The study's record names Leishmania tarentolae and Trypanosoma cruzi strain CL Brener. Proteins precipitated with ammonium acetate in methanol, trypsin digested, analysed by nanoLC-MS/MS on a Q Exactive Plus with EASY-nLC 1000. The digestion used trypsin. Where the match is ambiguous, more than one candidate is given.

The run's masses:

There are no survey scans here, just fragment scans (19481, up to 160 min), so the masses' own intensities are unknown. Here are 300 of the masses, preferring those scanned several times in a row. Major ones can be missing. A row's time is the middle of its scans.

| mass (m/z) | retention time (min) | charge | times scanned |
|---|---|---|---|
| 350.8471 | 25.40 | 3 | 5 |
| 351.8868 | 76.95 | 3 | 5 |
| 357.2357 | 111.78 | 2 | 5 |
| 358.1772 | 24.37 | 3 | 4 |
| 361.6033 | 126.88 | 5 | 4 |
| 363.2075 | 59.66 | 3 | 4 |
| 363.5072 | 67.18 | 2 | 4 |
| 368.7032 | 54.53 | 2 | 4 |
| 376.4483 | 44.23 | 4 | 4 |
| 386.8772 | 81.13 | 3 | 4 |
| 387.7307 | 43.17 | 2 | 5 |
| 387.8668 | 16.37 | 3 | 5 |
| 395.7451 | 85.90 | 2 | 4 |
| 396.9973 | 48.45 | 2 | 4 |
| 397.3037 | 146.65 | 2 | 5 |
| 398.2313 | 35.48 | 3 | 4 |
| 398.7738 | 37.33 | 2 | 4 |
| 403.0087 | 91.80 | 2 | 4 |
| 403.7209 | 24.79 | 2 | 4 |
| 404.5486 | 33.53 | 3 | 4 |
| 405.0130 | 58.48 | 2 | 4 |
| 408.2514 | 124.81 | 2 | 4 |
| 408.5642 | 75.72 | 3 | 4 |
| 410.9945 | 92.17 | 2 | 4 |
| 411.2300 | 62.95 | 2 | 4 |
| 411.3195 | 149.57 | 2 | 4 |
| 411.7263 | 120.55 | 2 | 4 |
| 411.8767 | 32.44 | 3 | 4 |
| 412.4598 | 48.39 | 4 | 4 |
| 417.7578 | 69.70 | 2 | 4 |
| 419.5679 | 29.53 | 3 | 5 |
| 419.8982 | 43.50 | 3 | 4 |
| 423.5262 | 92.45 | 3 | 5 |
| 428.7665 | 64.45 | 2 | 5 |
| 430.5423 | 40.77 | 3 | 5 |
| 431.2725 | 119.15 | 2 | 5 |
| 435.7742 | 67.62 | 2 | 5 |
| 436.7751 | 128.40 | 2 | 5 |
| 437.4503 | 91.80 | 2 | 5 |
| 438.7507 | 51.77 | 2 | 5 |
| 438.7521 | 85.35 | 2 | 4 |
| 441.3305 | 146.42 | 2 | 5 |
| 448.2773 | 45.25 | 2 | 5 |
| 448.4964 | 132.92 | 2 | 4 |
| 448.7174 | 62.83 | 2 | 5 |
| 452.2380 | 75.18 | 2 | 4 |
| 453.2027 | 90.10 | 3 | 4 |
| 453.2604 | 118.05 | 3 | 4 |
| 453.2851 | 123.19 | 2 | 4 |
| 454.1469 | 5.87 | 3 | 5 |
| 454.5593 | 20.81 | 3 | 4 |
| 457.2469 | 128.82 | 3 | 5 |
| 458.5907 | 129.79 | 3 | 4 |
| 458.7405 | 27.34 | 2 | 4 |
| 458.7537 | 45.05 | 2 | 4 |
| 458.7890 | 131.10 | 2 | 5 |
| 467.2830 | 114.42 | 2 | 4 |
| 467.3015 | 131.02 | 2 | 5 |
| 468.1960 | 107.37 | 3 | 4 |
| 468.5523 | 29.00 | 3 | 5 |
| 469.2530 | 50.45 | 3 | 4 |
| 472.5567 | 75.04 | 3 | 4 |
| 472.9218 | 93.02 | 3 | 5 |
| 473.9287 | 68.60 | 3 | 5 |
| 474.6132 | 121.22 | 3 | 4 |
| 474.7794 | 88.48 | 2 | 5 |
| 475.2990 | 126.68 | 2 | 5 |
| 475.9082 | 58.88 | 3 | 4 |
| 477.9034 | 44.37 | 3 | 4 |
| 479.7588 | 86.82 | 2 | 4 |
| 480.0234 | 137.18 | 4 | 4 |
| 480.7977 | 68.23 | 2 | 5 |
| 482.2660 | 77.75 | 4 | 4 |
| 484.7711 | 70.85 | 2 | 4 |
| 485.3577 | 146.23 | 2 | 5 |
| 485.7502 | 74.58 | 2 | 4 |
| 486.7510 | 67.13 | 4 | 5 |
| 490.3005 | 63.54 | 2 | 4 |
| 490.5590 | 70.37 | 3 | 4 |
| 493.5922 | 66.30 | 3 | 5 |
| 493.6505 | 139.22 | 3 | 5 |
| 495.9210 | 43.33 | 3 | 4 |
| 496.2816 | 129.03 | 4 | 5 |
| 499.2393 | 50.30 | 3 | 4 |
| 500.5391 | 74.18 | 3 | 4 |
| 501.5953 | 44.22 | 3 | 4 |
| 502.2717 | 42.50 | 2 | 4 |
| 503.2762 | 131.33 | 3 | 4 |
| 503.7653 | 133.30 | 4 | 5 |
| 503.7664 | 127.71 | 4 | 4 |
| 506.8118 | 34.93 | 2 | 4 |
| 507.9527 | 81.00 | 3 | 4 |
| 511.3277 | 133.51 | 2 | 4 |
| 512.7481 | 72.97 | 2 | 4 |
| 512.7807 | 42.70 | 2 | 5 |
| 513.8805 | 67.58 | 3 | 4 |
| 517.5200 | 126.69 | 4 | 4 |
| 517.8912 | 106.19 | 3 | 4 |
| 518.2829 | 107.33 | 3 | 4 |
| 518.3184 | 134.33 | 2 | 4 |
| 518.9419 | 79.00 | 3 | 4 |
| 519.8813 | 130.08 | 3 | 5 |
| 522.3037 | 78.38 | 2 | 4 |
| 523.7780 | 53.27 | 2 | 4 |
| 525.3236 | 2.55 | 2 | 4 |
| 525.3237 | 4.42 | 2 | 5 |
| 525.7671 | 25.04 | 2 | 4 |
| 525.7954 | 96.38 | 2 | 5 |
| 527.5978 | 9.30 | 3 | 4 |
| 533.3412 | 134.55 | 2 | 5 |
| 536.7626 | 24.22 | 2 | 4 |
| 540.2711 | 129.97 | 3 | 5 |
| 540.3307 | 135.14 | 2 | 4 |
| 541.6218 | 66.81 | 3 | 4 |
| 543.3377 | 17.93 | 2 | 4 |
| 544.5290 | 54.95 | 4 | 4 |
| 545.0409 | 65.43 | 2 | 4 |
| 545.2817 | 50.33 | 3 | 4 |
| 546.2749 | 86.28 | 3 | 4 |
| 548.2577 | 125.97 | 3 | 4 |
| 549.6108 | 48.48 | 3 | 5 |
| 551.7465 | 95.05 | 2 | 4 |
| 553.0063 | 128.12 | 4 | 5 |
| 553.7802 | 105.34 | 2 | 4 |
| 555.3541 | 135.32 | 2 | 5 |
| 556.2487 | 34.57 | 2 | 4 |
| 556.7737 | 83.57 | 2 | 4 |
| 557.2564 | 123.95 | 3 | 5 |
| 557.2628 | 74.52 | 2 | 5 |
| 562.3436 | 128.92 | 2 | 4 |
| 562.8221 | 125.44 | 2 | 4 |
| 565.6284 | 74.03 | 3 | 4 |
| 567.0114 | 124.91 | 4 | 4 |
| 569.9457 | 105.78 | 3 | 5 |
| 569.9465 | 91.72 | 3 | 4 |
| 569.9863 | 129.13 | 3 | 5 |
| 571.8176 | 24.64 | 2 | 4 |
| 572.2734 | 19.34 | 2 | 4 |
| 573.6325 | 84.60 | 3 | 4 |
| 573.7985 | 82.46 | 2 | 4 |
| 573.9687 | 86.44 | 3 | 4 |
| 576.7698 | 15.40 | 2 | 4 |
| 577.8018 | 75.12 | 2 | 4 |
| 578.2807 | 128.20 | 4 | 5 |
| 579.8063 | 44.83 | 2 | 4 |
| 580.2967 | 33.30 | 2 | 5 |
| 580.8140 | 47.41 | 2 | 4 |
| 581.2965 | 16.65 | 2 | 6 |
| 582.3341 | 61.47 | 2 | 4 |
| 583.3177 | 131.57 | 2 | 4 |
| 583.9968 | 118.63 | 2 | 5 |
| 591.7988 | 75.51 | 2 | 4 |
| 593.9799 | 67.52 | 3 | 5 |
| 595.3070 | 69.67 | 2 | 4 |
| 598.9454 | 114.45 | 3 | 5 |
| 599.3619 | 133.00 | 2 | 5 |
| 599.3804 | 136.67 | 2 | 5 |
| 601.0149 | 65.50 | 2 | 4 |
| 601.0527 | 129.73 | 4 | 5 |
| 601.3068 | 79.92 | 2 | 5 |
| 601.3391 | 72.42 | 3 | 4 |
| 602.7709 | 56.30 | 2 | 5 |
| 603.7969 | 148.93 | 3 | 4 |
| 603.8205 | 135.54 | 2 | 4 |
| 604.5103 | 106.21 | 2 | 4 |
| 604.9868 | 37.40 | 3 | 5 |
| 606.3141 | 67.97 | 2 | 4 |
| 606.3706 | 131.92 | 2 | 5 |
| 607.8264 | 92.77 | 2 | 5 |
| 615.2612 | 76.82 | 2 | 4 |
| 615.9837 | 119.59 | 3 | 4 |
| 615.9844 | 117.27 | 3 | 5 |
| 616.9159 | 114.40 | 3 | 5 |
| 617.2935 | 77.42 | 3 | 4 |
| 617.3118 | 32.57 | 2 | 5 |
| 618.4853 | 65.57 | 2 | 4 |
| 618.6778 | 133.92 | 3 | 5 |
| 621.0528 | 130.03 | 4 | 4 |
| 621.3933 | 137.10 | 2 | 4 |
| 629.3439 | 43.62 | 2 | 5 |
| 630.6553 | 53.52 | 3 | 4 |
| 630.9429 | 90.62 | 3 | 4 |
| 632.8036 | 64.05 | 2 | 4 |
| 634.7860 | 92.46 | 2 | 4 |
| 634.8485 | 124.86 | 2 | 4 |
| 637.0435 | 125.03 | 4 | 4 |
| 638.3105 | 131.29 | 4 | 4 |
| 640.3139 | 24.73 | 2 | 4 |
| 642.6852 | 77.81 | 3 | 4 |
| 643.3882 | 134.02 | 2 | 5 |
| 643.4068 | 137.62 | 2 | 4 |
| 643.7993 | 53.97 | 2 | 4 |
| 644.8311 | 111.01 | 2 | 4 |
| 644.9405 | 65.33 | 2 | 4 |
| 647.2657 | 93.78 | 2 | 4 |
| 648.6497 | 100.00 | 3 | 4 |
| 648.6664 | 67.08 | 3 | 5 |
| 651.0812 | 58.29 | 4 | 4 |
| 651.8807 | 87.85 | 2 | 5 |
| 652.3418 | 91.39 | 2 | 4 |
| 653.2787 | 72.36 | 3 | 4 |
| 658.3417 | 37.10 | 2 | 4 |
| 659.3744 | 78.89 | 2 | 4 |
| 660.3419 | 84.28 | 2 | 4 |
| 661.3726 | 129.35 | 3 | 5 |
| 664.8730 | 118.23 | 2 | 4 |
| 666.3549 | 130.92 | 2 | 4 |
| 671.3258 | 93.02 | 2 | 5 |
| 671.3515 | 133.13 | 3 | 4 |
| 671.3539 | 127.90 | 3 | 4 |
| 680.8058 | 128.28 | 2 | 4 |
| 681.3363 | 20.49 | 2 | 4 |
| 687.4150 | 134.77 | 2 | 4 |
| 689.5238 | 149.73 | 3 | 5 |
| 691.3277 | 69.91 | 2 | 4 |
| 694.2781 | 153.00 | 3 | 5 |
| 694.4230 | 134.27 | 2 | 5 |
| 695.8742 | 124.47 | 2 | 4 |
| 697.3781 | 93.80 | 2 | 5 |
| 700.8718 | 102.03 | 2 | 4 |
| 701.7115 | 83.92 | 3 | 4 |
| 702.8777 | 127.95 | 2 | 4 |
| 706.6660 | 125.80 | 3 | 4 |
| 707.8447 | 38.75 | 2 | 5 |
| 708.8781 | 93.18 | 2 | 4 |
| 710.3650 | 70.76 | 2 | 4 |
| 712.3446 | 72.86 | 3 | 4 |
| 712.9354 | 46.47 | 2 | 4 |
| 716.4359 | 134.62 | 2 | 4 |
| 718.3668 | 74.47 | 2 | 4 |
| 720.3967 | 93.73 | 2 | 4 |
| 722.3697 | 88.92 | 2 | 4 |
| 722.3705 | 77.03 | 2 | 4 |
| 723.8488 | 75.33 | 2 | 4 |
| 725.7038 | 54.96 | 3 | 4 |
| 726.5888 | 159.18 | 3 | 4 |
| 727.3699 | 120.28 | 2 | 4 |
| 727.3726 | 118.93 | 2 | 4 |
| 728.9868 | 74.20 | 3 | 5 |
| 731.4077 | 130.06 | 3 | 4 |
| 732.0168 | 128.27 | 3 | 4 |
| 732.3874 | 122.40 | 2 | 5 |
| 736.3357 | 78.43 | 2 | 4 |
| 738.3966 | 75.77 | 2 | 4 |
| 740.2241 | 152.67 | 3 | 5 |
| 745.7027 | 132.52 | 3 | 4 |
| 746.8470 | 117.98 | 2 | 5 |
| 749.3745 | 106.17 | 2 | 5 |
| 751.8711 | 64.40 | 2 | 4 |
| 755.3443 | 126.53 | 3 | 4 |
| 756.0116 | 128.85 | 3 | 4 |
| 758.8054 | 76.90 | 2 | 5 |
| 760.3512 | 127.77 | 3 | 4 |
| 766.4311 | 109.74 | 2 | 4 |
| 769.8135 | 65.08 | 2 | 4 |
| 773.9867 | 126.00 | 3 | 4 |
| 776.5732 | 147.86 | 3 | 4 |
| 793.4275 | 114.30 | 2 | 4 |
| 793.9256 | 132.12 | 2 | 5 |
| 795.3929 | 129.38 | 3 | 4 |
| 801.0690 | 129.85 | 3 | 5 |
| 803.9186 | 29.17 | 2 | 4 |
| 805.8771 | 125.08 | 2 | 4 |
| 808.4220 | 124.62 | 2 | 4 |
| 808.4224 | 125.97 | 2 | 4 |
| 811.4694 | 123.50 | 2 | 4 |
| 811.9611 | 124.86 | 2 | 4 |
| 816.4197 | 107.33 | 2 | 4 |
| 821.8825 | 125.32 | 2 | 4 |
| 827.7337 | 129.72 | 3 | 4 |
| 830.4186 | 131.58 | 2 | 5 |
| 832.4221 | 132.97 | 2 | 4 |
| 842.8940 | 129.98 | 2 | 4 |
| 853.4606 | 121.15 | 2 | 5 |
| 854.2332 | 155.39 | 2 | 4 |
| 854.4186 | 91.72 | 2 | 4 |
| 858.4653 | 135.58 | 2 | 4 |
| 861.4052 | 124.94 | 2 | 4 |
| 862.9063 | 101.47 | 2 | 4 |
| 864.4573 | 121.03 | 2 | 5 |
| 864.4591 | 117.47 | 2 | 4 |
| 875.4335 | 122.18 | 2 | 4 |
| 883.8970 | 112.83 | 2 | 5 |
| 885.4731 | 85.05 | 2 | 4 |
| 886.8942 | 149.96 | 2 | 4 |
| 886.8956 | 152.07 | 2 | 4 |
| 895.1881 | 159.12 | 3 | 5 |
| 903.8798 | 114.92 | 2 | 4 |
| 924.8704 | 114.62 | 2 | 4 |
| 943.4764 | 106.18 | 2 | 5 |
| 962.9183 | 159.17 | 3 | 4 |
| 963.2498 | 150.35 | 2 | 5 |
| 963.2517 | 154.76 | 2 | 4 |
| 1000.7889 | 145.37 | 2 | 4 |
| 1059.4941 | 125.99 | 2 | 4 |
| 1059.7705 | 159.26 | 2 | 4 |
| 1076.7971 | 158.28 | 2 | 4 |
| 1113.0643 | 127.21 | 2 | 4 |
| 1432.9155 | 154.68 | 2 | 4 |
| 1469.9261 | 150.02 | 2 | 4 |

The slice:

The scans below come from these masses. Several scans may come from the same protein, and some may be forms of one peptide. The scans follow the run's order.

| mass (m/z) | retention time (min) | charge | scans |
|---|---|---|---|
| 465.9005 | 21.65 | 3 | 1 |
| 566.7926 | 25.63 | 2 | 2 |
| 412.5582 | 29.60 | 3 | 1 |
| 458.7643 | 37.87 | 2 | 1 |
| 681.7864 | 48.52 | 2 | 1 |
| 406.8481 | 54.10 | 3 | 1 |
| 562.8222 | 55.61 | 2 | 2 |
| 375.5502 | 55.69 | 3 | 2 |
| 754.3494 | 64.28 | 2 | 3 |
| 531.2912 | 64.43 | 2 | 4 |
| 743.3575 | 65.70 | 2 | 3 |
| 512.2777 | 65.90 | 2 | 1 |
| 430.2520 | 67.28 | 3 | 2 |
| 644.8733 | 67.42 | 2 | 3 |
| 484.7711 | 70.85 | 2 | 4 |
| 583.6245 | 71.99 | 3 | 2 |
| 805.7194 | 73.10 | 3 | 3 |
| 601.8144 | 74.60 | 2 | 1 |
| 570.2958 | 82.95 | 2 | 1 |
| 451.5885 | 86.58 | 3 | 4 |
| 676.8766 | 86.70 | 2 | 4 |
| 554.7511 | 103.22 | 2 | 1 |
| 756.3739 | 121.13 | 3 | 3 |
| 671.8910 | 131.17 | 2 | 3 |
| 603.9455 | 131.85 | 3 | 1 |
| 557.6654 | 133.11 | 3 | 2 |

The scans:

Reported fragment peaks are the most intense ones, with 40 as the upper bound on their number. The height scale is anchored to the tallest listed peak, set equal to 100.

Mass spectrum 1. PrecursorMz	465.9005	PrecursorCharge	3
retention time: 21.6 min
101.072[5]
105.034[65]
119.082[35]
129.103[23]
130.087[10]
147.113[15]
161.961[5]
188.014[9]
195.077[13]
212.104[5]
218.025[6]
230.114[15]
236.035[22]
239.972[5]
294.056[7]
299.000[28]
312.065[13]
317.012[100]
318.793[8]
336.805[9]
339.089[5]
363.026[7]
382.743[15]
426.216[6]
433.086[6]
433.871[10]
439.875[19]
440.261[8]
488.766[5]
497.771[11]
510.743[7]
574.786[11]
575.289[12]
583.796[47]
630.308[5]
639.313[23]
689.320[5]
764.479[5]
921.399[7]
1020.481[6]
Peak annotations: [(147.113, "y1 +K"), (764.479, "y6"), (382.743, "y6++"), (440.261, "y7++ +D"), (497.771, "y8++ +D"), (583.796, "y10++ +GD"), (230.114, "b2 +TQ"), (129.103, "y1-H2O"), (130.087, "y1-NH3"), (488.766, "y8-H2O++"), (574.786, "y10-H2O++"), (639.313, "y11-NH3++"), (212.104, "b2-H2O"), (101.072, "imm Q"), (575.289, "y10-H2O++ 13C")]
Likeliest peptide: TQGDDDAYRKVK
How sure: strong, 90%
From: Small ribosomal subunit protein eS1B (Tc00.1047053511001.9, Q4DZ41, Trypanosoma cruzi) (or a close relative)

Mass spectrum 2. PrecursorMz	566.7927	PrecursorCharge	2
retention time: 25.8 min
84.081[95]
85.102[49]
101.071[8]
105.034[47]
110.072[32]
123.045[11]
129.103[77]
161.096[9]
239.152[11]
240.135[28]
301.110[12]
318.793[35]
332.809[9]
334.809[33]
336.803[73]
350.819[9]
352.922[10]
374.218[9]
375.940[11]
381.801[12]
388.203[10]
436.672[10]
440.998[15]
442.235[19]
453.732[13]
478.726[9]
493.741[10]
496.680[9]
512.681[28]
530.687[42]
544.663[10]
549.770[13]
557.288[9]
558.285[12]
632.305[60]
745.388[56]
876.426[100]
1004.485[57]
Peak annotations: [(374.218, "y3 +QAR"), (632.305, "y5 +EE"), (745.388, "y6 +I"), (876.426, "y7 +M"), (1004.485, "y8 +Q"), (388.203, "b3 +KQM"), (493.741, "y8-H2O++"), (239.152, "b2-H2O"), (240.135, "b2-NH3"), (558.285, "precursor-NH3++"), (84.081, "imm K-NH3"), (101.071, "imm Q")]
Likeliest peptide: KQMIEEQAR
How sure: very strong, 99%
From: Mitochondrial RNA binding complex 1 subunit (Tc00.1047053506869.40, Q4D2E1, Trypanosoma cruzi)

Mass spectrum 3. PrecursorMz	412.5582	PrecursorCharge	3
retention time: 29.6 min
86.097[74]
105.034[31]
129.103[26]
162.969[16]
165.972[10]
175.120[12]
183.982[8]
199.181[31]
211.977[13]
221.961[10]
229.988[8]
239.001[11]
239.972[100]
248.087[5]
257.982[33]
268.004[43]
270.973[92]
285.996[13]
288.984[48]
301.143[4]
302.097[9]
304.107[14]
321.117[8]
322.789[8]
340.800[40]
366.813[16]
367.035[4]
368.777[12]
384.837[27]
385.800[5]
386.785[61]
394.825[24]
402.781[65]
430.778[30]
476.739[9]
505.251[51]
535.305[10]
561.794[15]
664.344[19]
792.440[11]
Peak annotations: [(175.120, "y1 +R"), (535.305, "y4 +TMK"), (664.344, "y5 +E"), (792.440, "y6 +K"), (476.739, "y7++ +C(cam)"), (505.251, "y8++ +G"), (561.794, "y9++ +I"), (199.181, "a2"), (86.097, "imm L/I")]
Likeliest peptide: LIGC(cam)KETMKR
How sure: very strong, 99%
From: Poly [ADP-ribose] polymerase (Tc00.1047053510173.90, Q4DB33, Trypanosoma cruzi)

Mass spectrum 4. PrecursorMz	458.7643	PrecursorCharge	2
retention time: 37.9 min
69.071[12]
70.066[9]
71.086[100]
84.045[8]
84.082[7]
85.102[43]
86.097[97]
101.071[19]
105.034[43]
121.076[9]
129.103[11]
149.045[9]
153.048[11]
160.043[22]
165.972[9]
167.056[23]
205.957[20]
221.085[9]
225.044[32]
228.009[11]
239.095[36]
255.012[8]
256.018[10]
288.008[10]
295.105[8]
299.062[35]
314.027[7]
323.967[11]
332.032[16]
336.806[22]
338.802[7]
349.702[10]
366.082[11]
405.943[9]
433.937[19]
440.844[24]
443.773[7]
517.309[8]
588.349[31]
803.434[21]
Peak annotations: [(517.309, "y4"), (588.349, "y5 +A"), (803.434, "y7 +SQ"), (349.702, "y6-H2O++"), (84.045, "imm Q-NH3"), (86.097, "imm L/I"), (101.071, "imm Q")]
Likeliest peptide: ISQAQITR
How sure: strong, 90%
From: Poly [ADP-ribose] polymerase (Tc00.1047053510173.90, Q4DB33, Trypanosoma cruzi)

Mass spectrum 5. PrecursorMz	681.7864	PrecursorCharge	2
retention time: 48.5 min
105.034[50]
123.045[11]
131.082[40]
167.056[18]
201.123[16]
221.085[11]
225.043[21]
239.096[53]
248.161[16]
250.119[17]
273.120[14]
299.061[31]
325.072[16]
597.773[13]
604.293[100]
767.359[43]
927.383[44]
Peak annotations: [(248.161, "y2 +TK"), (604.293, "y6"), (767.359, "y7 +Y"), (927.383, "y8 +C(cam)"), (273.120, "b3 +SAN"), (131.082, "a2")]
Likeliest peptide: SANYC(cam)YPSGDTK
How sure: strong, 90%
From: Poly [ADP-ribose] polymerase (Tc00.1047053510173.90, Q4DB33, Trypanosoma cruzi)

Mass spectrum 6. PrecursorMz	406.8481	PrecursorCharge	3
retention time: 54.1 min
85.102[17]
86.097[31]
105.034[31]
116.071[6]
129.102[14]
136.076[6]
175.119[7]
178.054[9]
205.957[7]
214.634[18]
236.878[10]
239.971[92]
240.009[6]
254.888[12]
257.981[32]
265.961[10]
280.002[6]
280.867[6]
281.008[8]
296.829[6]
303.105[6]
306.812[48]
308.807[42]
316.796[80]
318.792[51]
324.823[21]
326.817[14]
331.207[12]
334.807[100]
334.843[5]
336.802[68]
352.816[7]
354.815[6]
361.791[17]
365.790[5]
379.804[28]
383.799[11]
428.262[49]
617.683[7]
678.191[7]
Peak annotations: no assignments
Likeliest peptide: none found

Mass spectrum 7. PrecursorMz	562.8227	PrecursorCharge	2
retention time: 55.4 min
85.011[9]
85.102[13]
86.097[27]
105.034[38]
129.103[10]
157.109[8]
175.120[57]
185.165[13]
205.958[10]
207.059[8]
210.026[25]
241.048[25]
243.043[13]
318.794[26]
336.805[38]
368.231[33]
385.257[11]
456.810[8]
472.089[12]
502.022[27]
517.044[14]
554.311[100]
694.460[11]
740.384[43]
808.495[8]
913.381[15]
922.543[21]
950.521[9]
Peak annotations: [(175.120, "y1 +R"), (385.257, "y3 +PL"), (694.460, "y6 +PIV"), (808.495, "y7 +N"), (740.384, "b6"), (950.521, "b8 +PL"), (157.109, "y1-H2O"), (368.231, "y3-NH3"), (554.311, "precursor-NH3++"), (86.097, "imm L/I")]
Likeliest peptide: RC(cam)NPIVPLR
How sure: very strong, 98%
From: Small ribosomal subunit protein eS1B (Tc00.1047053511001.9, Q4DZ41, Trypanosoma cruzi) (or a close relative)

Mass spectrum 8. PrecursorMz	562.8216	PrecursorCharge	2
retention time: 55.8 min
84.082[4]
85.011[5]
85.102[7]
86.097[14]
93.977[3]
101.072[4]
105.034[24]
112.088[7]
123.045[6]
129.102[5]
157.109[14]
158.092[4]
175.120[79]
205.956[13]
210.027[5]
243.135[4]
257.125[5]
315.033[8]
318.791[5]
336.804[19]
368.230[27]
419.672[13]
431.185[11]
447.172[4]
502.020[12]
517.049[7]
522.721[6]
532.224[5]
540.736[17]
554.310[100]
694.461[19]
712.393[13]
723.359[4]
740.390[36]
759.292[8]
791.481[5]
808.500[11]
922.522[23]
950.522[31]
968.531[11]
The same precursor as scan 7 and at about the same time. Shared peaks include that scan's b6, b8, y1, y6 and y7.
Peak annotations: [(175.120, "y1 +R"), (694.461, "y6"), (808.500, "y7 +N"), (968.531, "y8 +C(cam)"), (431.185, "b3 +RC(cam)N"), (740.390, "b6 +PIV"), (950.522, "b8 +PL"), (157.109, "y1-H2O"), (158.092, "y1-NH3"), (368.230, "y3-NH3"), (791.481, "y7-NH3"), (723.359, "b6-NH3"), (712.393, "a6"), (554.310, "precursor-NH3++"), (86.097, "imm L/I"), (112.088, "imm R-NH3")]
Likeliest peptide: RC(cam)NPIVPLR
How sure: very strong, 99%
From: Small ribosomal subunit protein eS1B (Tc00.1047053511001.9, Q4DZ41, Trypanosoma cruzi) (or a close relative)

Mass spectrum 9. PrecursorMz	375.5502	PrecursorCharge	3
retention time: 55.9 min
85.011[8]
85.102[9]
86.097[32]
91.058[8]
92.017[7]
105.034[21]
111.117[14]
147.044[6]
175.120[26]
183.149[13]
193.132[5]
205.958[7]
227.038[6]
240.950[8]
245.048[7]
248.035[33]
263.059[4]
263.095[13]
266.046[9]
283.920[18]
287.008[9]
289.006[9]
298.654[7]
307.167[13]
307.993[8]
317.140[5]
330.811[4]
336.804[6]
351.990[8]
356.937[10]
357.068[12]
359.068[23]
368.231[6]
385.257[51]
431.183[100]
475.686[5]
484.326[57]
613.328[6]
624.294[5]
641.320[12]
Peak annotations: [(175.120, "y1 +R"), (385.257, "y3 +PL"), (193.132, "y3++"), (484.326, "y4 +V"), (317.140, "b2 +RC(cam)"), (431.183, "b3 +N"), (641.320, "b5 +PI"), (368.231, "y3-NH3"), (624.294, "b5-NH3"), (613.328, "a5"), (86.097, "imm L/I")]
Likeliest peptide: RC(cam)NPIVPLR
How sure: very strong, 99%
From: Small ribosomal subunit protein eS1B (Tc00.1047053511001.9, Q4DZ41, Trypanosoma cruzi) (or a close relative)

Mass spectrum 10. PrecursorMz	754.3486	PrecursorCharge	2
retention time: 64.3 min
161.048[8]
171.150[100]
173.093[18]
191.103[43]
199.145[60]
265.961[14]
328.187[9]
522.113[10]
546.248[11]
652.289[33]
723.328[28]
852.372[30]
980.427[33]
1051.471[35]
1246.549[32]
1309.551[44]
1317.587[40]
Peak annotations: [(191.103, "y2 +TA"), (652.289, "y7"), (723.328, "y8 +A"), (852.372, "y9 +E"), (980.427, "y10 +Q"), (1051.471, "y11 +A"), (1309.551, "y13 +EE"), (199.145, "b2 +VV"), (328.187, "b3 +E"), (1246.549, "b12"), (1317.587, "b13 +A"), (173.093, "y2-H2O"), (171.150, "a2")]
Likeliest peptide: VVEEAQEAPAAEATA, carrying a sodium ion in place of a proton (+21.982 Da) at an undetermined site
How sure: strong, 90%
From: Small ribosomal subunit protein eS1B (Tc00.1047053511001.9, Q4DZ41, Trypanosoma cruzi) (or a close relative)

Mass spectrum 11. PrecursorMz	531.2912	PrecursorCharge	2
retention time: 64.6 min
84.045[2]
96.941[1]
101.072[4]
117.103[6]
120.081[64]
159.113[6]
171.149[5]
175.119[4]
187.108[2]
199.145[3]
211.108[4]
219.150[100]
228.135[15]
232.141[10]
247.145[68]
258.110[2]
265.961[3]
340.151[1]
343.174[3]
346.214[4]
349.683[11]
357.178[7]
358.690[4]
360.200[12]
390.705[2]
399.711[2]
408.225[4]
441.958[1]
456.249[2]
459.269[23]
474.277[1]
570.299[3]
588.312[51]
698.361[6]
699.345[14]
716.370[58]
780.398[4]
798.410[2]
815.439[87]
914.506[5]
Peak annotations: [(175.119, "y1 +R"), (232.141, "y2 +G"), (360.200, "y3 +Q"), (459.269, "y4 +V"), (588.312, "y5 +E"), (716.370, "y6 +Q"), (358.690, "y6++"), (815.439, "y7 +V"), (408.225, "y7++"), (914.506, "y8 +V"), (247.145, "b2 +FV"), (346.214, "b3 +V"), (474.277, "b4 +Q"), (343.174, "y3-NH3"), (570.299, "y5-H2O"), (698.361, "y6-H2O"), (699.345, "y6-NH3"), (349.683, "y6-H2O++"), (798.410, "y7-NH3"), (399.711, "y7-NH3++"), (219.150, "a2"), (171.149, "internal VV-CO"), (199.145, "internal VV"), (228.135, "internal VQ"), (258.110, "internal QE"), (357.178, "internal VQE"), (456.249, "internal VVQE"), (84.045, "imm E-H2O"), (101.072, "imm Q"), (120.081, "imm F")]
Likeliest peptide: FVVQEVQGR
How sure: very strong, 99%
From: Small ribosomal subunit protein eS1B (Tc00.1047053511001.9, Q4DZ41, Trypanosoma cruzi) (or a close relative)

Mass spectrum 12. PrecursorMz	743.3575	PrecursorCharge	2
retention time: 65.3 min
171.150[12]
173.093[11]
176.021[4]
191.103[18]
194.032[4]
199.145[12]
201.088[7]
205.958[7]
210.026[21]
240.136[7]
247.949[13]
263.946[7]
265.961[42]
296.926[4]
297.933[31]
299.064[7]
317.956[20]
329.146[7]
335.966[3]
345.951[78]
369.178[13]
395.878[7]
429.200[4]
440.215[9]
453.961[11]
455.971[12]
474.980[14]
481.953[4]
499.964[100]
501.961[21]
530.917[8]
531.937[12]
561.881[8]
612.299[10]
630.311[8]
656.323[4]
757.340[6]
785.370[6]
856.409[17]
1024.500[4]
Compared with scan 10, the neutral mass is about 21.98 Da lighter. Shared peaks include that scan's b2 and y2. Shifted by that mass: that scan's y7 to 630.311.
Peak annotations: [(191.103, "y2 +TA"), (630.311, "y7"), (199.145, "b2 +VV"), (656.323, "b6"), (785.370, "b7 +E"), (856.409, "b8 +A"), (1024.500, "b10 +PA"), (173.093, "y2-H2O"), (612.299, "y7-H2O"), (171.150, "a2")]
Likeliest peptide: VVEEAQEAPAAEATA
How sure: strong, 90%
From: Small ribosomal subunit protein eS1B (Tc00.1047053511001.9, Q4DZ41, Trypanosoma cruzi) (or a close relative)

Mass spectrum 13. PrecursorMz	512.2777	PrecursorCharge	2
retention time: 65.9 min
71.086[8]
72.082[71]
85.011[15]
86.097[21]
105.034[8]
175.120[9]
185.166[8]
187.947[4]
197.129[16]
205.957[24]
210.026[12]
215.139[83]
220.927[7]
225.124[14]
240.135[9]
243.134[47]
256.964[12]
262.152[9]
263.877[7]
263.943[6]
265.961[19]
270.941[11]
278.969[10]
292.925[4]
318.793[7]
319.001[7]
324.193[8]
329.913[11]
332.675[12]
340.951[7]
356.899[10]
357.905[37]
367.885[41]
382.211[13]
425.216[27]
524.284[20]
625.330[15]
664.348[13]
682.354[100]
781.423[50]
Peak annotations: [(175.120, "y1 +R"), (262.152, "y2 +S"), (425.216, "y3 +Y"), (524.284, "y4 +V"), (625.330, "y5 +T"), (682.354, "y6 +G"), (781.423, "y7 +V"), (243.134, "b2 +EL"), (664.348, "y6-H2O"), (332.675, "y6-H2O++"), (382.211, "y7-H2O++"), (225.124, "b2-H2O"), (324.193, "b3-H2O"), (215.139, "a2"), (72.082, "imm V"), (86.097, "imm L/I")]
Likeliest peptide: ELVGTVYSR
How sure: very strong, 99%
From: Mitochondrial RNA binding complex 1 subunit (Tc00.1047053506869.40, Q4D2E1, Trypanosoma cruzi)

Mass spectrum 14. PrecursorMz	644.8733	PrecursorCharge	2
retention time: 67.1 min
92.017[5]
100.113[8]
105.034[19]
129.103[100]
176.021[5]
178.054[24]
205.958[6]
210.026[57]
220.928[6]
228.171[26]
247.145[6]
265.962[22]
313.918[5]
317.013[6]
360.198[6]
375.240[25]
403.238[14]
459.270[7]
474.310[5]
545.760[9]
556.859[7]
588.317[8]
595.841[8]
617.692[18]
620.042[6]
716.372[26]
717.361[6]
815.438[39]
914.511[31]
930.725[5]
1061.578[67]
Relative to scan 11, the neutral mass is about 227.16 Da heavier. The peaks in common include scan 11's y3, y4, y5, y6, y7 and y8. Shifted by that mass: that scan's b2 to 474.310 (b4 here).
Peak annotations: [(360.198, "y3 +QGR"), (459.270, "y4 +V"), (588.317, "y5 +E"), (716.372, "y6 +Q"), (815.438, "y7 +V"), (914.511, "y8 +V"), (1061.578, "y9 +F"), (228.171, "b2 +VK"), (375.240, "b3 +F"), (474.310, "b4 +V"), (247.145, "internal FV")]
Likeliest peptide: VKFVVQEVQGR
How sure: very strong, 99%
From: Small ribosomal subunit protein eS1B (Tc00.1047053511001.9, Q4DZ41, Trypanosoma cruzi) (or a close relative)

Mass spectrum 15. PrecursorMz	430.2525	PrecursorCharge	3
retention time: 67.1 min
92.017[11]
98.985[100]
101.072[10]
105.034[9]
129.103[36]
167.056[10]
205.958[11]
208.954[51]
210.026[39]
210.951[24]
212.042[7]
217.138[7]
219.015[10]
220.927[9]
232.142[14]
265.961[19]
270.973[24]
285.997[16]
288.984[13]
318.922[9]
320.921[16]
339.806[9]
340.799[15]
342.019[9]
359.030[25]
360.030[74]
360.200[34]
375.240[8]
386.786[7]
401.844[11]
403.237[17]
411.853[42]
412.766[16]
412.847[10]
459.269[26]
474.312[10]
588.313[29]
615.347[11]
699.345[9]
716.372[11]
The same neutral mass as scan 14, in a different charge state and at about the same time. Shared peaks include that scan's b3, b4, y3, y4, y5 and y6.
Peak annotations: [(232.142, "y2 +GR"), (360.200, "y3 +Q"), (459.269, "y4 +V"), (588.313, "y5 +E"), (716.372, "y6 +Q"), (375.240, "b3 +VKF"), (474.312, "b4 +V"), (699.345, "y6-NH3"), (101.072, "imm Q")]
Likeliest peptide: VKFVVQEVQGR
How sure: very strong, 99%
From: Small ribosomal subunit protein eS1B (Tc00.1047053511001.9, Q4DZ41, Trypanosoma cruzi) (or a close relative)

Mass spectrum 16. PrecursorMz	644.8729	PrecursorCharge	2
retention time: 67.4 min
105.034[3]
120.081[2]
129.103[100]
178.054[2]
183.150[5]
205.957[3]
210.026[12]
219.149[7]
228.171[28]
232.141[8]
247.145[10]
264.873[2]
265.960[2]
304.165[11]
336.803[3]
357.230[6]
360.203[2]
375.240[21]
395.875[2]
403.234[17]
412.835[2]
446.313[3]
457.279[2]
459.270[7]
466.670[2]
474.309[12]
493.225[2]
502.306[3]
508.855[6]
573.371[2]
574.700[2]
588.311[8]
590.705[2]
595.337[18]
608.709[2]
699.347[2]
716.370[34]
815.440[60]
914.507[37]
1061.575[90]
The same precursor as scan 14 and at about the same time. Shared peaks include scan 14's b4, y3, y4, y5, y6, y7, y8 and y9.
Peak annotations: [(232.141, "y2 +GR"), (360.203, "y3 +Q"), (459.270, "y4 +V"), (588.311, "y5 +E"), (716.370, "y6 +Q"), (815.440, "y7 +V"), (914.507, "y8 +V"), (1061.575, "y9 +F"), (595.337, "y10++ +K"), (228.171, "b2 +VK"), (375.240, "b3 +F"), (474.309, "b4 +V"), (573.371, "b5 +V"), (699.347, "y6-NH3"), (357.230, "b3-H2O"), (457.279, "b4-NH3"), (446.313, "a4"), (219.149, "internal FV-CO"), (247.145, "internal FV"), (120.081, "imm F")]
Likeliest peptide: VKFVVQEVQGR
How sure: very strong, 99%
From: Small ribosomal subunit protein eS1B (Tc00.1047053511001.9, Q4DZ41, Trypanosoma cruzi) (or a close relative)

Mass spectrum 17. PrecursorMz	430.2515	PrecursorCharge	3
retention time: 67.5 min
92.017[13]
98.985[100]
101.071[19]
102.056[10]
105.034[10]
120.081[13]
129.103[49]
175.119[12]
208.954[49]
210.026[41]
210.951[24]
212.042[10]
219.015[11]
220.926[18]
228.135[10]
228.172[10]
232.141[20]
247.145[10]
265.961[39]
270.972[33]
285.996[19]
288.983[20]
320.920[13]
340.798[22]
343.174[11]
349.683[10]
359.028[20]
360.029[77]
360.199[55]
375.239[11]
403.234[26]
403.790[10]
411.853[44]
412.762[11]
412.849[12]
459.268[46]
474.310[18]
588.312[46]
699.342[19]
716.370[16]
Same neutral mass as scan 14, in a different charge state and at about the same time. Recurring here: that scan's b2, b3, b4, y3, y4, y5 and y6.
Peak annotations: [(175.119, "y1 +R"), (232.141, "y2 +G"), (360.199, "y3 +Q"), (459.268, "y4 +V"), (588.312, "y5 +E"), (716.370, "y6 +Q"), (228.172, "b2 +VK"), (375.239, "b3 +F"), (474.310, "b4 +V"), (343.174, "y3-NH3"), (699.342, "y6-NH3"), (349.683, "y6-H2O++"), (101.071, "imm Q"), (102.056, "imm E"), (120.081, "imm F")]
Likeliest peptide: VKFVVQEVQGR
How sure: very strong, 99%
From: Small ribosomal subunit protein eS1B (Tc00.1047053511001.9, Q4DZ41, Trypanosoma cruzi) (or a close relative)

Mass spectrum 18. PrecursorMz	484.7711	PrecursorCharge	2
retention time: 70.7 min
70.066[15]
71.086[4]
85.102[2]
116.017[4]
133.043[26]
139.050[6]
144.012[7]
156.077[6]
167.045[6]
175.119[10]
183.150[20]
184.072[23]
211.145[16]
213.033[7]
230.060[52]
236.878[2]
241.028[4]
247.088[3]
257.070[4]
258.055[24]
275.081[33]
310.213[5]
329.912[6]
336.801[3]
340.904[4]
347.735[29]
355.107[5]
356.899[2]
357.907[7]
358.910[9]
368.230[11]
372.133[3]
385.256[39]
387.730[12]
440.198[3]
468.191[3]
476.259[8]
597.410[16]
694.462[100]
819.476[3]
Against scan 8, this peptide measures about 156.10 Da lighter. The peaks in common include scan 8's y1 and y6. Shifted by that mass: scan 8's b3 to 275.081 (b2 here).
Peak annotations: [(175.119, "y1 +R"), (385.256, "y3 +PL"), (597.410, "y5 +IV"), (694.462, "y6 +P"), (347.735, "y6++"), (275.081, "b2 +C(cam)N"), (372.133, "b3 +P"), (368.230, "y3-NH3"), (257.070, "b2-H2O"), (258.055, "b2-NH3"), (355.107, "b3-NH3"), (468.191, "b4-NH3"), (133.043, "a1"), (247.088, "a2"), (476.259, "precursor-NH3++"), (183.150, "internal PI-CO"), (211.145, "internal PI"), (310.213, "internal PIV"), (70.066, "imm P")]
Likeliest peptide: C(cam)NPIVPLR
How sure: very strong, 98%
From: Small ribosomal subunit protein eS1B (Tc00.1047053511001.9, Q4DZ41, Trypanosoma cruzi) (or a close relative)

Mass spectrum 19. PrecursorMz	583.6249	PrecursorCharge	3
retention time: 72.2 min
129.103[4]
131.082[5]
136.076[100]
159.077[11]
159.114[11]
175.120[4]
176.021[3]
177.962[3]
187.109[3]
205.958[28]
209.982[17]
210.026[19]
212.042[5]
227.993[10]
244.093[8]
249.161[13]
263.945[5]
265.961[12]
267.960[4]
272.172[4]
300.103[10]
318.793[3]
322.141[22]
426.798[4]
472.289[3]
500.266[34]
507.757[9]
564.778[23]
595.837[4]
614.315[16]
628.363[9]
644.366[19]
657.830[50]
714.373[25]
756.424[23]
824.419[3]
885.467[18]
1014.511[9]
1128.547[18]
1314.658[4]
Peak annotations: [(175.120, "y1 +R"), (272.172, "y2 +P"), (500.266, "y4 +PM"), (628.363, "y5 +K"), (756.424, "y7 +GA"), (885.467, "y8 +E"), (1014.511, "y9 +E"), (507.757, "y9++"), (1128.547, "y10 +N"), (564.778, "y10++"), (614.315, "y11++ +V"), (1314.658, "y12 +S"), (657.830, "y12++"), (714.373, "y13++ +L"), (824.419, "y15++ +GY"), (159.077, "b2 +TG"), (322.141, "b3 +Y"), (131.082, "a2"), (159.114, "internal SV-CO"), (187.109, "internal SV"), (244.093, "internal NE"), (136.076, "imm Y")]
Likeliest peptide: TGYLSVNEEGAKPMPR
How sure: very strong, 99%
From: Mitochondrial RNA binding complex 1 subunit (Tc00.1047053506869.40, Q4D2E1, Trypanosoma cruzi)

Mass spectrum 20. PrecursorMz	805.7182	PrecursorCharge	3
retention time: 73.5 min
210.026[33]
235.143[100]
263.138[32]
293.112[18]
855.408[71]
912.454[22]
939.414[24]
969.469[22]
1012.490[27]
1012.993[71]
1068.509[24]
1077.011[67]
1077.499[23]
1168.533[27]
Peak annotations: [(939.414, "y8"), (1168.533, "y10 +TQ"), (855.408, "y15++"), (1012.490, "y18++ +SNL"), (1077.011, "y19++ +E"), (263.138, "b2 +VY"), (1068.509, "y19-NH3++"), (235.143, "a2"), (293.112, "internal YE")]
Likeliest peptide: VYESNLADLNKTQGDDDAYRK
How sure: strong, 90%
From: Small ribosomal subunit protein eS1B (Tc00.1047053511001.9, Q4DZ41, Trypanosoma cruzi) (or a close relative)

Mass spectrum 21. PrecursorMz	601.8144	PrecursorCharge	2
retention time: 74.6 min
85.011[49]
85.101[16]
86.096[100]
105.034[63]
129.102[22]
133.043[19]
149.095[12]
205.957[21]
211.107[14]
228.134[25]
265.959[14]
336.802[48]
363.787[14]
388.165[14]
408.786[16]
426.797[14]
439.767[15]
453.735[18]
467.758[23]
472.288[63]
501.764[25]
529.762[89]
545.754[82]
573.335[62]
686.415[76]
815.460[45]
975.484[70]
Peak annotations: [(472.288, "y4"), (573.335, "y5 +T"), (686.415, "y6 +I"), (815.460, "y7 +E"), (975.484, "y8 +C(cam)"), (228.134, "b2 +LN"), (388.165, "b3 +C(cam)"), (211.107, "b2-NH3"), (86.096, "imm L/I"), (133.043, "imm C(cam)")]
Likeliest peptide: LNC(cam)EITPLSR
How sure: very strong, 99%
From: Poly [ADP-ribose] polymerase (Tc00.1047053510173.90, Q4DB33, Trypanosoma cruzi)

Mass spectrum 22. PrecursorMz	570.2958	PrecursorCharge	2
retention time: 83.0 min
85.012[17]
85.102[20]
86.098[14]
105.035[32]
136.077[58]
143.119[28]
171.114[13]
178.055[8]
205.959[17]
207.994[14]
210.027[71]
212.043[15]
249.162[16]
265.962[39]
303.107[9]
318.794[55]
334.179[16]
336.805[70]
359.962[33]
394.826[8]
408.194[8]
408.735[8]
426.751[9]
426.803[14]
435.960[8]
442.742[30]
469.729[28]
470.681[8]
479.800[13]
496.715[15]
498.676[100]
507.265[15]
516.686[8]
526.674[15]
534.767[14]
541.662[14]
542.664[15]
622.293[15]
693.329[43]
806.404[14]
Peak annotations: [(408.194, "y3 +C(cam)TK"), (507.265, "y4 +V"), (622.293, "y5 +D"), (693.329, "y6 +A"), (806.404, "y7 +L"), (171.114, "b2 +GI"), (334.179, "b3 +Y"), (143.119, "a2"), (86.098, "imm L/I"), (136.077, "imm Y")]
Likeliest peptide: GIYLADVC(cam)TK
How sure: strong, 90%
From: Poly [ADP-ribose] polymerase (Tc00.1047053510173.90, Q4DB33, Trypanosoma cruzi)

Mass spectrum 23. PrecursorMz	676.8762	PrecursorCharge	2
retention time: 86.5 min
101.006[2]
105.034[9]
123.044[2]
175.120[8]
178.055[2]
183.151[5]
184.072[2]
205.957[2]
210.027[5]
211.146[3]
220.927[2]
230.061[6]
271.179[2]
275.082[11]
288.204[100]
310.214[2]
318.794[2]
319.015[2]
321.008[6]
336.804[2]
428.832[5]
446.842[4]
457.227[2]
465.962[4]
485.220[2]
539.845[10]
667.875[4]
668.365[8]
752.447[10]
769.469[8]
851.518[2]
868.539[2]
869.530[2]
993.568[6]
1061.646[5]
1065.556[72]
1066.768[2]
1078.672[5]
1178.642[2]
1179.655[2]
Compared with scan 18, this peptide measures about 384.21 Da heavier. Shared peaks include that scan's b2 and y1. Moved by the same mass, divided by the ion's charge: that scan's y3 to 769.469 (y6 here), y6 to 1078.672 (y9 here), y6++ to 539.845 (y9++ here).
Peak annotations: [(175.120, "y1 +R"), (288.204, "y2 +L"), (769.469, "y6"), (868.539, "y7 +V"), (1078.672, "y9 +PI"), (539.845, "y9++"), (275.082, "b2 +C(cam)N"), (485.220, "b4 +PI"), (1065.556, "b9"), (1178.642, "b10 +L"), (271.179, "y2-NH3"), (752.447, "y6-NH3"), (851.518, "y7-NH3"), (1061.646, "y9-NH3"), (457.227, "a4"), (667.875, "precursor-H2O++"), (668.365, "precursor-NH3++"), (183.151, "internal PI-CO"), (211.146, "internal PI"), (310.214, "internal PIV"), (1179.655, "b10 13C")]
Likeliest peptide: C(cam)NPIVPLRDLR
How sure: very strong, 99%
From: Small ribosomal subunit protein eS1B (Tc00.1047053511001.9, Q4DZ41, Trypanosoma cruzi) (or a close relative)

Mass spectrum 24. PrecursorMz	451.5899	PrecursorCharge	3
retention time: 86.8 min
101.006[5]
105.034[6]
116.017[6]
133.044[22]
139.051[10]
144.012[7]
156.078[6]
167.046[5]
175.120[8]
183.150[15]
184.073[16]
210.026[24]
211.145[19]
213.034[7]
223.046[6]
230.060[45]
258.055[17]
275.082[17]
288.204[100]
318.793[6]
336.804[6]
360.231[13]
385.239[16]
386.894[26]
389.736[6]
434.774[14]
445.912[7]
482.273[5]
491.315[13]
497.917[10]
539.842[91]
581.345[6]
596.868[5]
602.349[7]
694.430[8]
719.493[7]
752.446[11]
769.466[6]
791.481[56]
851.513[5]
Same neutral mass as scan 23, in a different charge state and at about the same time. The peaks in common include scan 23's b2, y1, y2, y6 and y9++.
Peak annotations: [(175.120, "y1 +R"), (288.204, "y2 +L"), (769.466, "y6"), (385.239, "y6++"), (434.774, "y7++ +V"), (491.315, "y8++ +I"), (539.842, "y9++ +P"), (360.231, "y9+++"), (596.868, "y10++ +N"), (275.082, "b2 +C(cam)N"), (752.446, "y6-NH3"), (851.513, "y7-NH3"), (258.055, "b2-NH3"), (133.044, "a1"), (445.912, "precursor-NH3+++"), (183.150, "internal PI-CO"), (211.145, "internal PI"), (482.273, "internal PLRD")]
Likeliest peptide: C(cam)NPIVPLRDLR
How sure: strong, 90%
From: Small ribosomal subunit protein eS1B (Tc00.1047053511001.9, Q4DZ41, Trypanosoma cruzi) (or a close relative)

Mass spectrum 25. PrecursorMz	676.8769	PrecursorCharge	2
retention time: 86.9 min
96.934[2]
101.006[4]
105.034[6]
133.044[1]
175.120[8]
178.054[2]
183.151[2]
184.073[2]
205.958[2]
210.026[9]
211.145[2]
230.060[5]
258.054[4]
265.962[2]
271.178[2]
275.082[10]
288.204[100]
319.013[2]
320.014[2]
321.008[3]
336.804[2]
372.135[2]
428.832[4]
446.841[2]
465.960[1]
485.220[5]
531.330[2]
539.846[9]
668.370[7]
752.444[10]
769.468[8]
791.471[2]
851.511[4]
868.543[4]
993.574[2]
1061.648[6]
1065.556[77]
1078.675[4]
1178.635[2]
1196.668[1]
The same precursor as scan 23 and at about the same time. The peaks in common include scan 23's b9, b10, y1, y2, y6, y7, y9 and y9++.
Peak annotations: [(175.120, "y1 +R"), (288.204, "y2 +L"), (769.468, "y6"), (868.543, "y7 +V"), (1078.675, "y9 +PI"), (539.846, "y9++"), (275.082, "b2 +C(cam)N"), (372.135, "b3 +P"), (485.220, "b4 +I"), (1065.556, "b9"), (1178.635, "b10 +L"), (271.178, "y2-NH3"), (752.444, "y6-NH3"), (851.511, "y7-NH3"), (1061.648, "y9-NH3"), (531.330, "y9-NH3++"), (258.054, "b2-NH3"), (133.044, "a1"), (668.370, "precursor-NH3++"), (183.151, "internal PI-CO"), (211.145, "internal PI")]
Likeliest peptide: C(cam)NPIVPLRDLR
How sure: very strong, 99%
From: Small ribosomal subunit protein eS1B (Tc00.1047053511001.9, Q4DZ41, Trypanosoma cruzi) (or a close relative)

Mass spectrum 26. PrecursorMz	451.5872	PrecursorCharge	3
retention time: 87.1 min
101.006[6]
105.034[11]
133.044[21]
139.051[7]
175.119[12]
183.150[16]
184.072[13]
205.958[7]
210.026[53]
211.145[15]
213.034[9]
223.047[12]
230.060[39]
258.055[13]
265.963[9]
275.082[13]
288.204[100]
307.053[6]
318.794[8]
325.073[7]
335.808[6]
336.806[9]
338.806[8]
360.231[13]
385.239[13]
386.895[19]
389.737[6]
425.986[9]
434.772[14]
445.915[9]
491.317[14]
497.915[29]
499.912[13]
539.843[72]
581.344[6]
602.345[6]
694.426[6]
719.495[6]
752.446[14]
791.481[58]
Same neutral mass as scan 25, in a different charge state and at about the same time. Recurring here: that scan's b2, y1, y2 and y9++.
Peak annotations: [(175.119, "y1 +R"), (288.204, "y2 +L"), (385.239, "y6++"), (434.772, "y7++ +V"), (491.317, "y8++ +I"), (539.843, "y9++ +P"), (360.231, "y9+++"), (275.082, "b2 +C(cam)N"), (752.446, "y6-NH3"), (258.055, "b2-NH3"), (133.044, "a1"), (445.915, "precursor-NH3+++"), (183.150, "internal PI-CO"), (211.145, "internal PI")]
Likeliest peptide: C(cam)NPIVPLRDLR
How sure: very strong, 99%
From: Small ribosomal subunit protein eS1B (Tc00.1047053511001.9, Q4DZ41, Trypanosoma cruzi) (or a close relative)

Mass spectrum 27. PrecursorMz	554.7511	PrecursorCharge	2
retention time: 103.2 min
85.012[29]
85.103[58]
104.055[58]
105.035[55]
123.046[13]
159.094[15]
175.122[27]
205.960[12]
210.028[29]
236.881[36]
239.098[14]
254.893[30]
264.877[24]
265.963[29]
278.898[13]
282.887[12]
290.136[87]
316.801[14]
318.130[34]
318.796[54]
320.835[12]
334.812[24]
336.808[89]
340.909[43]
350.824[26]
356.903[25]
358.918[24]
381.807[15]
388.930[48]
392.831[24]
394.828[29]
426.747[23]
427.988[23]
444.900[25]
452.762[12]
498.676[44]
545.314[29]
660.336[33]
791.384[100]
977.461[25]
Peak annotations: [(175.122, "y1 +R"), (545.314, "y4 +QLE"), (660.336, "y5 +D"), (791.384, "y6 +M"), (977.461, "y7 +W"), (318.130, "b2 +MW"), (290.136, "a2"), (104.055, "imm M"), (159.094, "imm W")]
Likeliest peptide: MWMDQLER
How sure: very strong, 99%
From: Mitochondrial RNA binding complex 1 subunit (Tc00.1047053506869.40, Q4D2E1, Trypanosoma cruzi)

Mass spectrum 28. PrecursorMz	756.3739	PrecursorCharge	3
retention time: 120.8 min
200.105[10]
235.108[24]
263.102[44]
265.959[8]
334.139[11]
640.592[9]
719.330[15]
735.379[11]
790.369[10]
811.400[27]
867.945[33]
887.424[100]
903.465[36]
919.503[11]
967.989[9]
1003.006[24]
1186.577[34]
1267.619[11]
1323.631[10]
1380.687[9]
Peak annotations: [(719.330, "y7"), (790.369, "y8 +A"), (887.424, "y9 +P"), (1186.577, "y12 +GEI"), (1323.631, "y13 +H"), (811.400, "y16++ +LNA"), (867.945, "y17++ +L"), (903.465, "y18++ +A"), (1003.006, "y20++ +AQ"), (263.102, "b2 +FD"), (334.139, "b3 +A"), (1267.619, "b12"), (1380.687, "b13 +I"), (235.108, "a2"), (200.105, "internal AQ")]
Likeliest peptide: FDAQALLNAHGEIPASAEGEAR
How sure: very strong, 99%
From: Small ribosomal subunit protein eS1B (Tc00.1047053511001.9, Q4DZ41, Trypanosoma cruzi) (or a close relative)

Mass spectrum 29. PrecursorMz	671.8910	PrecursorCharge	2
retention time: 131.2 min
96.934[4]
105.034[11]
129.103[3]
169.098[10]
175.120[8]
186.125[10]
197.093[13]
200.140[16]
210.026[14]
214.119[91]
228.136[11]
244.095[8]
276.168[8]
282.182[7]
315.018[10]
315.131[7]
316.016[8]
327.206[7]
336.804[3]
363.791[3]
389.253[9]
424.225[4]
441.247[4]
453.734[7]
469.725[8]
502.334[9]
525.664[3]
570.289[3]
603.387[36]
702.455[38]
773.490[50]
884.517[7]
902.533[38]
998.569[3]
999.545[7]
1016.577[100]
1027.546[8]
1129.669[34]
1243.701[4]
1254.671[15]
Peak annotations: [(175.120, "y1 +R"), (276.168, "y2 +T"), (389.253, "y3 +L"), (502.334, "y4 +L"), (603.387, "y5 +T"), (702.455, "y6 +V"), (773.490, "y7 +A"), (902.533, "y8 +E"), (1016.577, "y9 +N"), (1129.669, "y10 +I"), (1243.701, "y11 +N"), (214.119, "b2 +VN"), (327.206, "b3 +I"), (441.247, "b4 +N"), (570.289, "b5 +E"), (884.517, "y8-H2O"), (998.569, "y9-H2O"), (999.545, "y9-NH3"), (197.093, "b2-NH3"), (424.225, "b4-NH3"), (186.125, "a2"), (200.140, "internal NI-CO"), (228.136, "internal NI"), (244.095, "internal NE"), (315.131, "internal NEA")]
Likeliest peptide: VNINEAVTLLTR
How sure: very strong, 99%
From: Small ribosomal subunit protein eS1B (Tc00.1047053511001.9, Q4DZ41, Trypanosoma cruzi) (or a close relative)

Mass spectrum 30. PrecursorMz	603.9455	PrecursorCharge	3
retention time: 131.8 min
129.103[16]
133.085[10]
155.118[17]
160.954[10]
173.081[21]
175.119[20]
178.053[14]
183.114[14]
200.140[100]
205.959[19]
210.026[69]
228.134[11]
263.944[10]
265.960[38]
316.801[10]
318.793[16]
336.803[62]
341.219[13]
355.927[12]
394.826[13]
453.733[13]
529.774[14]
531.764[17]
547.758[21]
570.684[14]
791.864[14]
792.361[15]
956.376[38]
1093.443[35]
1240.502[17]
Peak annotations: [(175.119, "y1 +R"), (956.376, "y8"), (1093.443, "y9 +H"), (1240.502, "y10 +F"), (791.864, "y13++ +LTQ"), (228.134, "b2 +NL"), (341.219, "b3 +L"), (200.140, "a2"), (792.361, "y13++ 13C")]
Likeliest peptide: NLLTQFHSMEMTSDR
How sure: strong, 90%
From: Small ribosomal subunit protein eS1B (Tc00.1047053511001.9, Q4DZ41, Trypanosoma cruzi) (or a close relative)

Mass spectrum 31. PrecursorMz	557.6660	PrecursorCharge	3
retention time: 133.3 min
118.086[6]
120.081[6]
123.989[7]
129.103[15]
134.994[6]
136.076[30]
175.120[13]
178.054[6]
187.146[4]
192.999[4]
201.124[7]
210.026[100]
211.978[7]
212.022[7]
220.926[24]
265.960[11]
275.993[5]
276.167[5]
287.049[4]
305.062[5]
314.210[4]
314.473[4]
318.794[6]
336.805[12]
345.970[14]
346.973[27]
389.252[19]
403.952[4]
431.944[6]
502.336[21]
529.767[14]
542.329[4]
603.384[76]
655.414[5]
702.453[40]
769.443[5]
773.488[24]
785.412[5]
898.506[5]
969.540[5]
Against scan 29, the neutral mass is about 328.21 Da heavier. The peaks in common include scan 29's y1, y2, y3, y4, y5, y6 and y7. Moved by the same mass: scan 29's b2 to 542.329 (b5 here), b3 to 655.414 (b6 here), b5 to 898.506 (b8 here).
Peak annotations: [(175.120, "y1 +R"), (276.167, "y2 +T"), (389.252, "y3 +L"), (502.336, "y4 +L"), (603.384, "y5 +T"), (702.453, "y6 +V"), (773.488, "y7 +A"), (201.124, "b2 +LS"), (542.329, "b5 +KVN"), (655.414, "b6 +I"), (898.506, "b8 +NE"), (969.540, "b9 +A"), (314.210, "internal VTL")]
Likeliest peptide: LSKVNINEAVTLLTR
How sure: very strong, 99%
From: Small ribosomal subunit protein eS1B (Tc00.1047053511001.9, Q4DZ41, Trypanosoma cruzi) (or a close relative)

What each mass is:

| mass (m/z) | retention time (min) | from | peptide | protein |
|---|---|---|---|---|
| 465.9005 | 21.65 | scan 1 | TQGDDDAYRKVK | Tc00.1047053511001.9 (or a close relative) |
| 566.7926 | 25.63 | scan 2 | KQMIEEQAR | Mitochondrial RNA binding complex 1 subunit (Q4D2E1) |
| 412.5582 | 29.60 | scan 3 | LIGC(cam)KETMKR | Poly [ADP-ribose] polymerase (Q4DB33) |
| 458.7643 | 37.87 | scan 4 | ISQAQITR | Poly [ADP-ribose] polymerase (Q4DB33) |
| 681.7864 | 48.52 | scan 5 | SANYC(cam)YPSGDTK | Poly [ADP-ribose] polymerase (Q4DB33) |
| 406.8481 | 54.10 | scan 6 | no label | - |
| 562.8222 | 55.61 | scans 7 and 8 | RC(cam)NPIVPLR | Tc00.1047053511001.9 (or a close relative) |
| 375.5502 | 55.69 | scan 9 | RC(cam)NPIVPLR | Tc00.1047053511001.9 (or a close relative) |
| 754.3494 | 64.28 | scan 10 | VVEEAQEAPAAEATA with a sodium ion in place of a proton (+21.982 Da) (unlocalised) | Tc00.1047053511001.9 (or a close relative) |
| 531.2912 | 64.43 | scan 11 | FVVQEVQGR | Tc00.1047053511001.9 (or a close relative) |
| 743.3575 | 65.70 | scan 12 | VVEEAQEAPAAEATA | Tc00.1047053511001.9 (or a close relative) |
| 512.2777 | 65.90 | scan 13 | ELVGTVYSR | Mitochondrial RNA binding complex 1 subunit (Q4D2E1) |
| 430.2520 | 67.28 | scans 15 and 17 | VKFVVQEVQGR | Tc00.1047053511001.9 (or a close relative) |
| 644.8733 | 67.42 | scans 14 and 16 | VKFVVQEVQGR | Tc00.1047053511001.9 (or a close relative) |
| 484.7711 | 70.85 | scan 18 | C(cam)NPIVPLR | Tc00.1047053511001.9 (or a close relative) |
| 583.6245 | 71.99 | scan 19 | TGYLSVNEEGAKPMPR | Mitochondrial RNA binding complex 1 subunit (Q4D2E1) |
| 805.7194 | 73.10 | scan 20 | VYESNLADLNKTQGDDDAYRK | Tc00.1047053511001.9 (or a close relative) |
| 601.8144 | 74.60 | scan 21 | LNC(cam)EITPLSR | Poly [ADP-ribose] polymerase (Q4DB33) |
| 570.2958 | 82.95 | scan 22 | GIYLADVC(cam)TK | Poly [ADP-ribose] polymerase (Q4DB33) |
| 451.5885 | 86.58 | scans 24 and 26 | C(cam)NPIVPLRDLR | Tc00.1047053511001.9 (or a close relative) |
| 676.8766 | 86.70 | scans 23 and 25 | C(cam)NPIVPLRDLR | Tc00.1047053511001.9 (or a close relative) |
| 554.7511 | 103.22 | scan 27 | MWMDQLER | Mitochondrial RNA binding complex 1 subunit (Q4D2E1) |
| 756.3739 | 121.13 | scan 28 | FDAQALLNAHGEIPASAEGEAR | Tc00.1047053511001.9 (or a close relative) |
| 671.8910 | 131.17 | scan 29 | VNINEAVTLLTR | Tc00.1047053511001.9 (or a close relative) |
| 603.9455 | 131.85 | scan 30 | NLLTQFHSMEMTSDR | Tc00.1047053511001.9 (or a close relative) |
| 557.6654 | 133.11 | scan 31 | LSKVNINEAVTLLTR | Tc00.1047053511001.9 (or a close relative) |

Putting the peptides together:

- Scans 1, 7, 8, 9, 10, 11, 12, 14, 15, 16, 17, 18, 20, 23, 24, 25, 26, 28, 29, 30 and 31: 12 peptides of Small ribosomal subunit protein eS1B (Tc00.1047053511001.9, Q4DZ41, Trypanosoma cruzi). These scans cover residues 65-111, 178-192, 202-213 and 225-261 of its 261 residues. Each could also come from a close relative.
- Scans 2, 13, 19 and 27: 4 peptides of Mitochondrial RNA binding complex 1 subunit (Tc00.1047053506869.40, Q4D2E1, Trypanosoma cruzi). These scans cover residues 224-231, 239-254, 273-281 and 289-297 of its 342 residues.
- Scans 3, 4, 5, 21 and 22: 5 peptides of Poly [ADP-ribose] polymerase (Tc00.1047053510173.90, Q4DB33, Trypanosoma cruzi). These scans cover residues 274-283, 300-307, 393-402 and 489-510 of its 604 residues.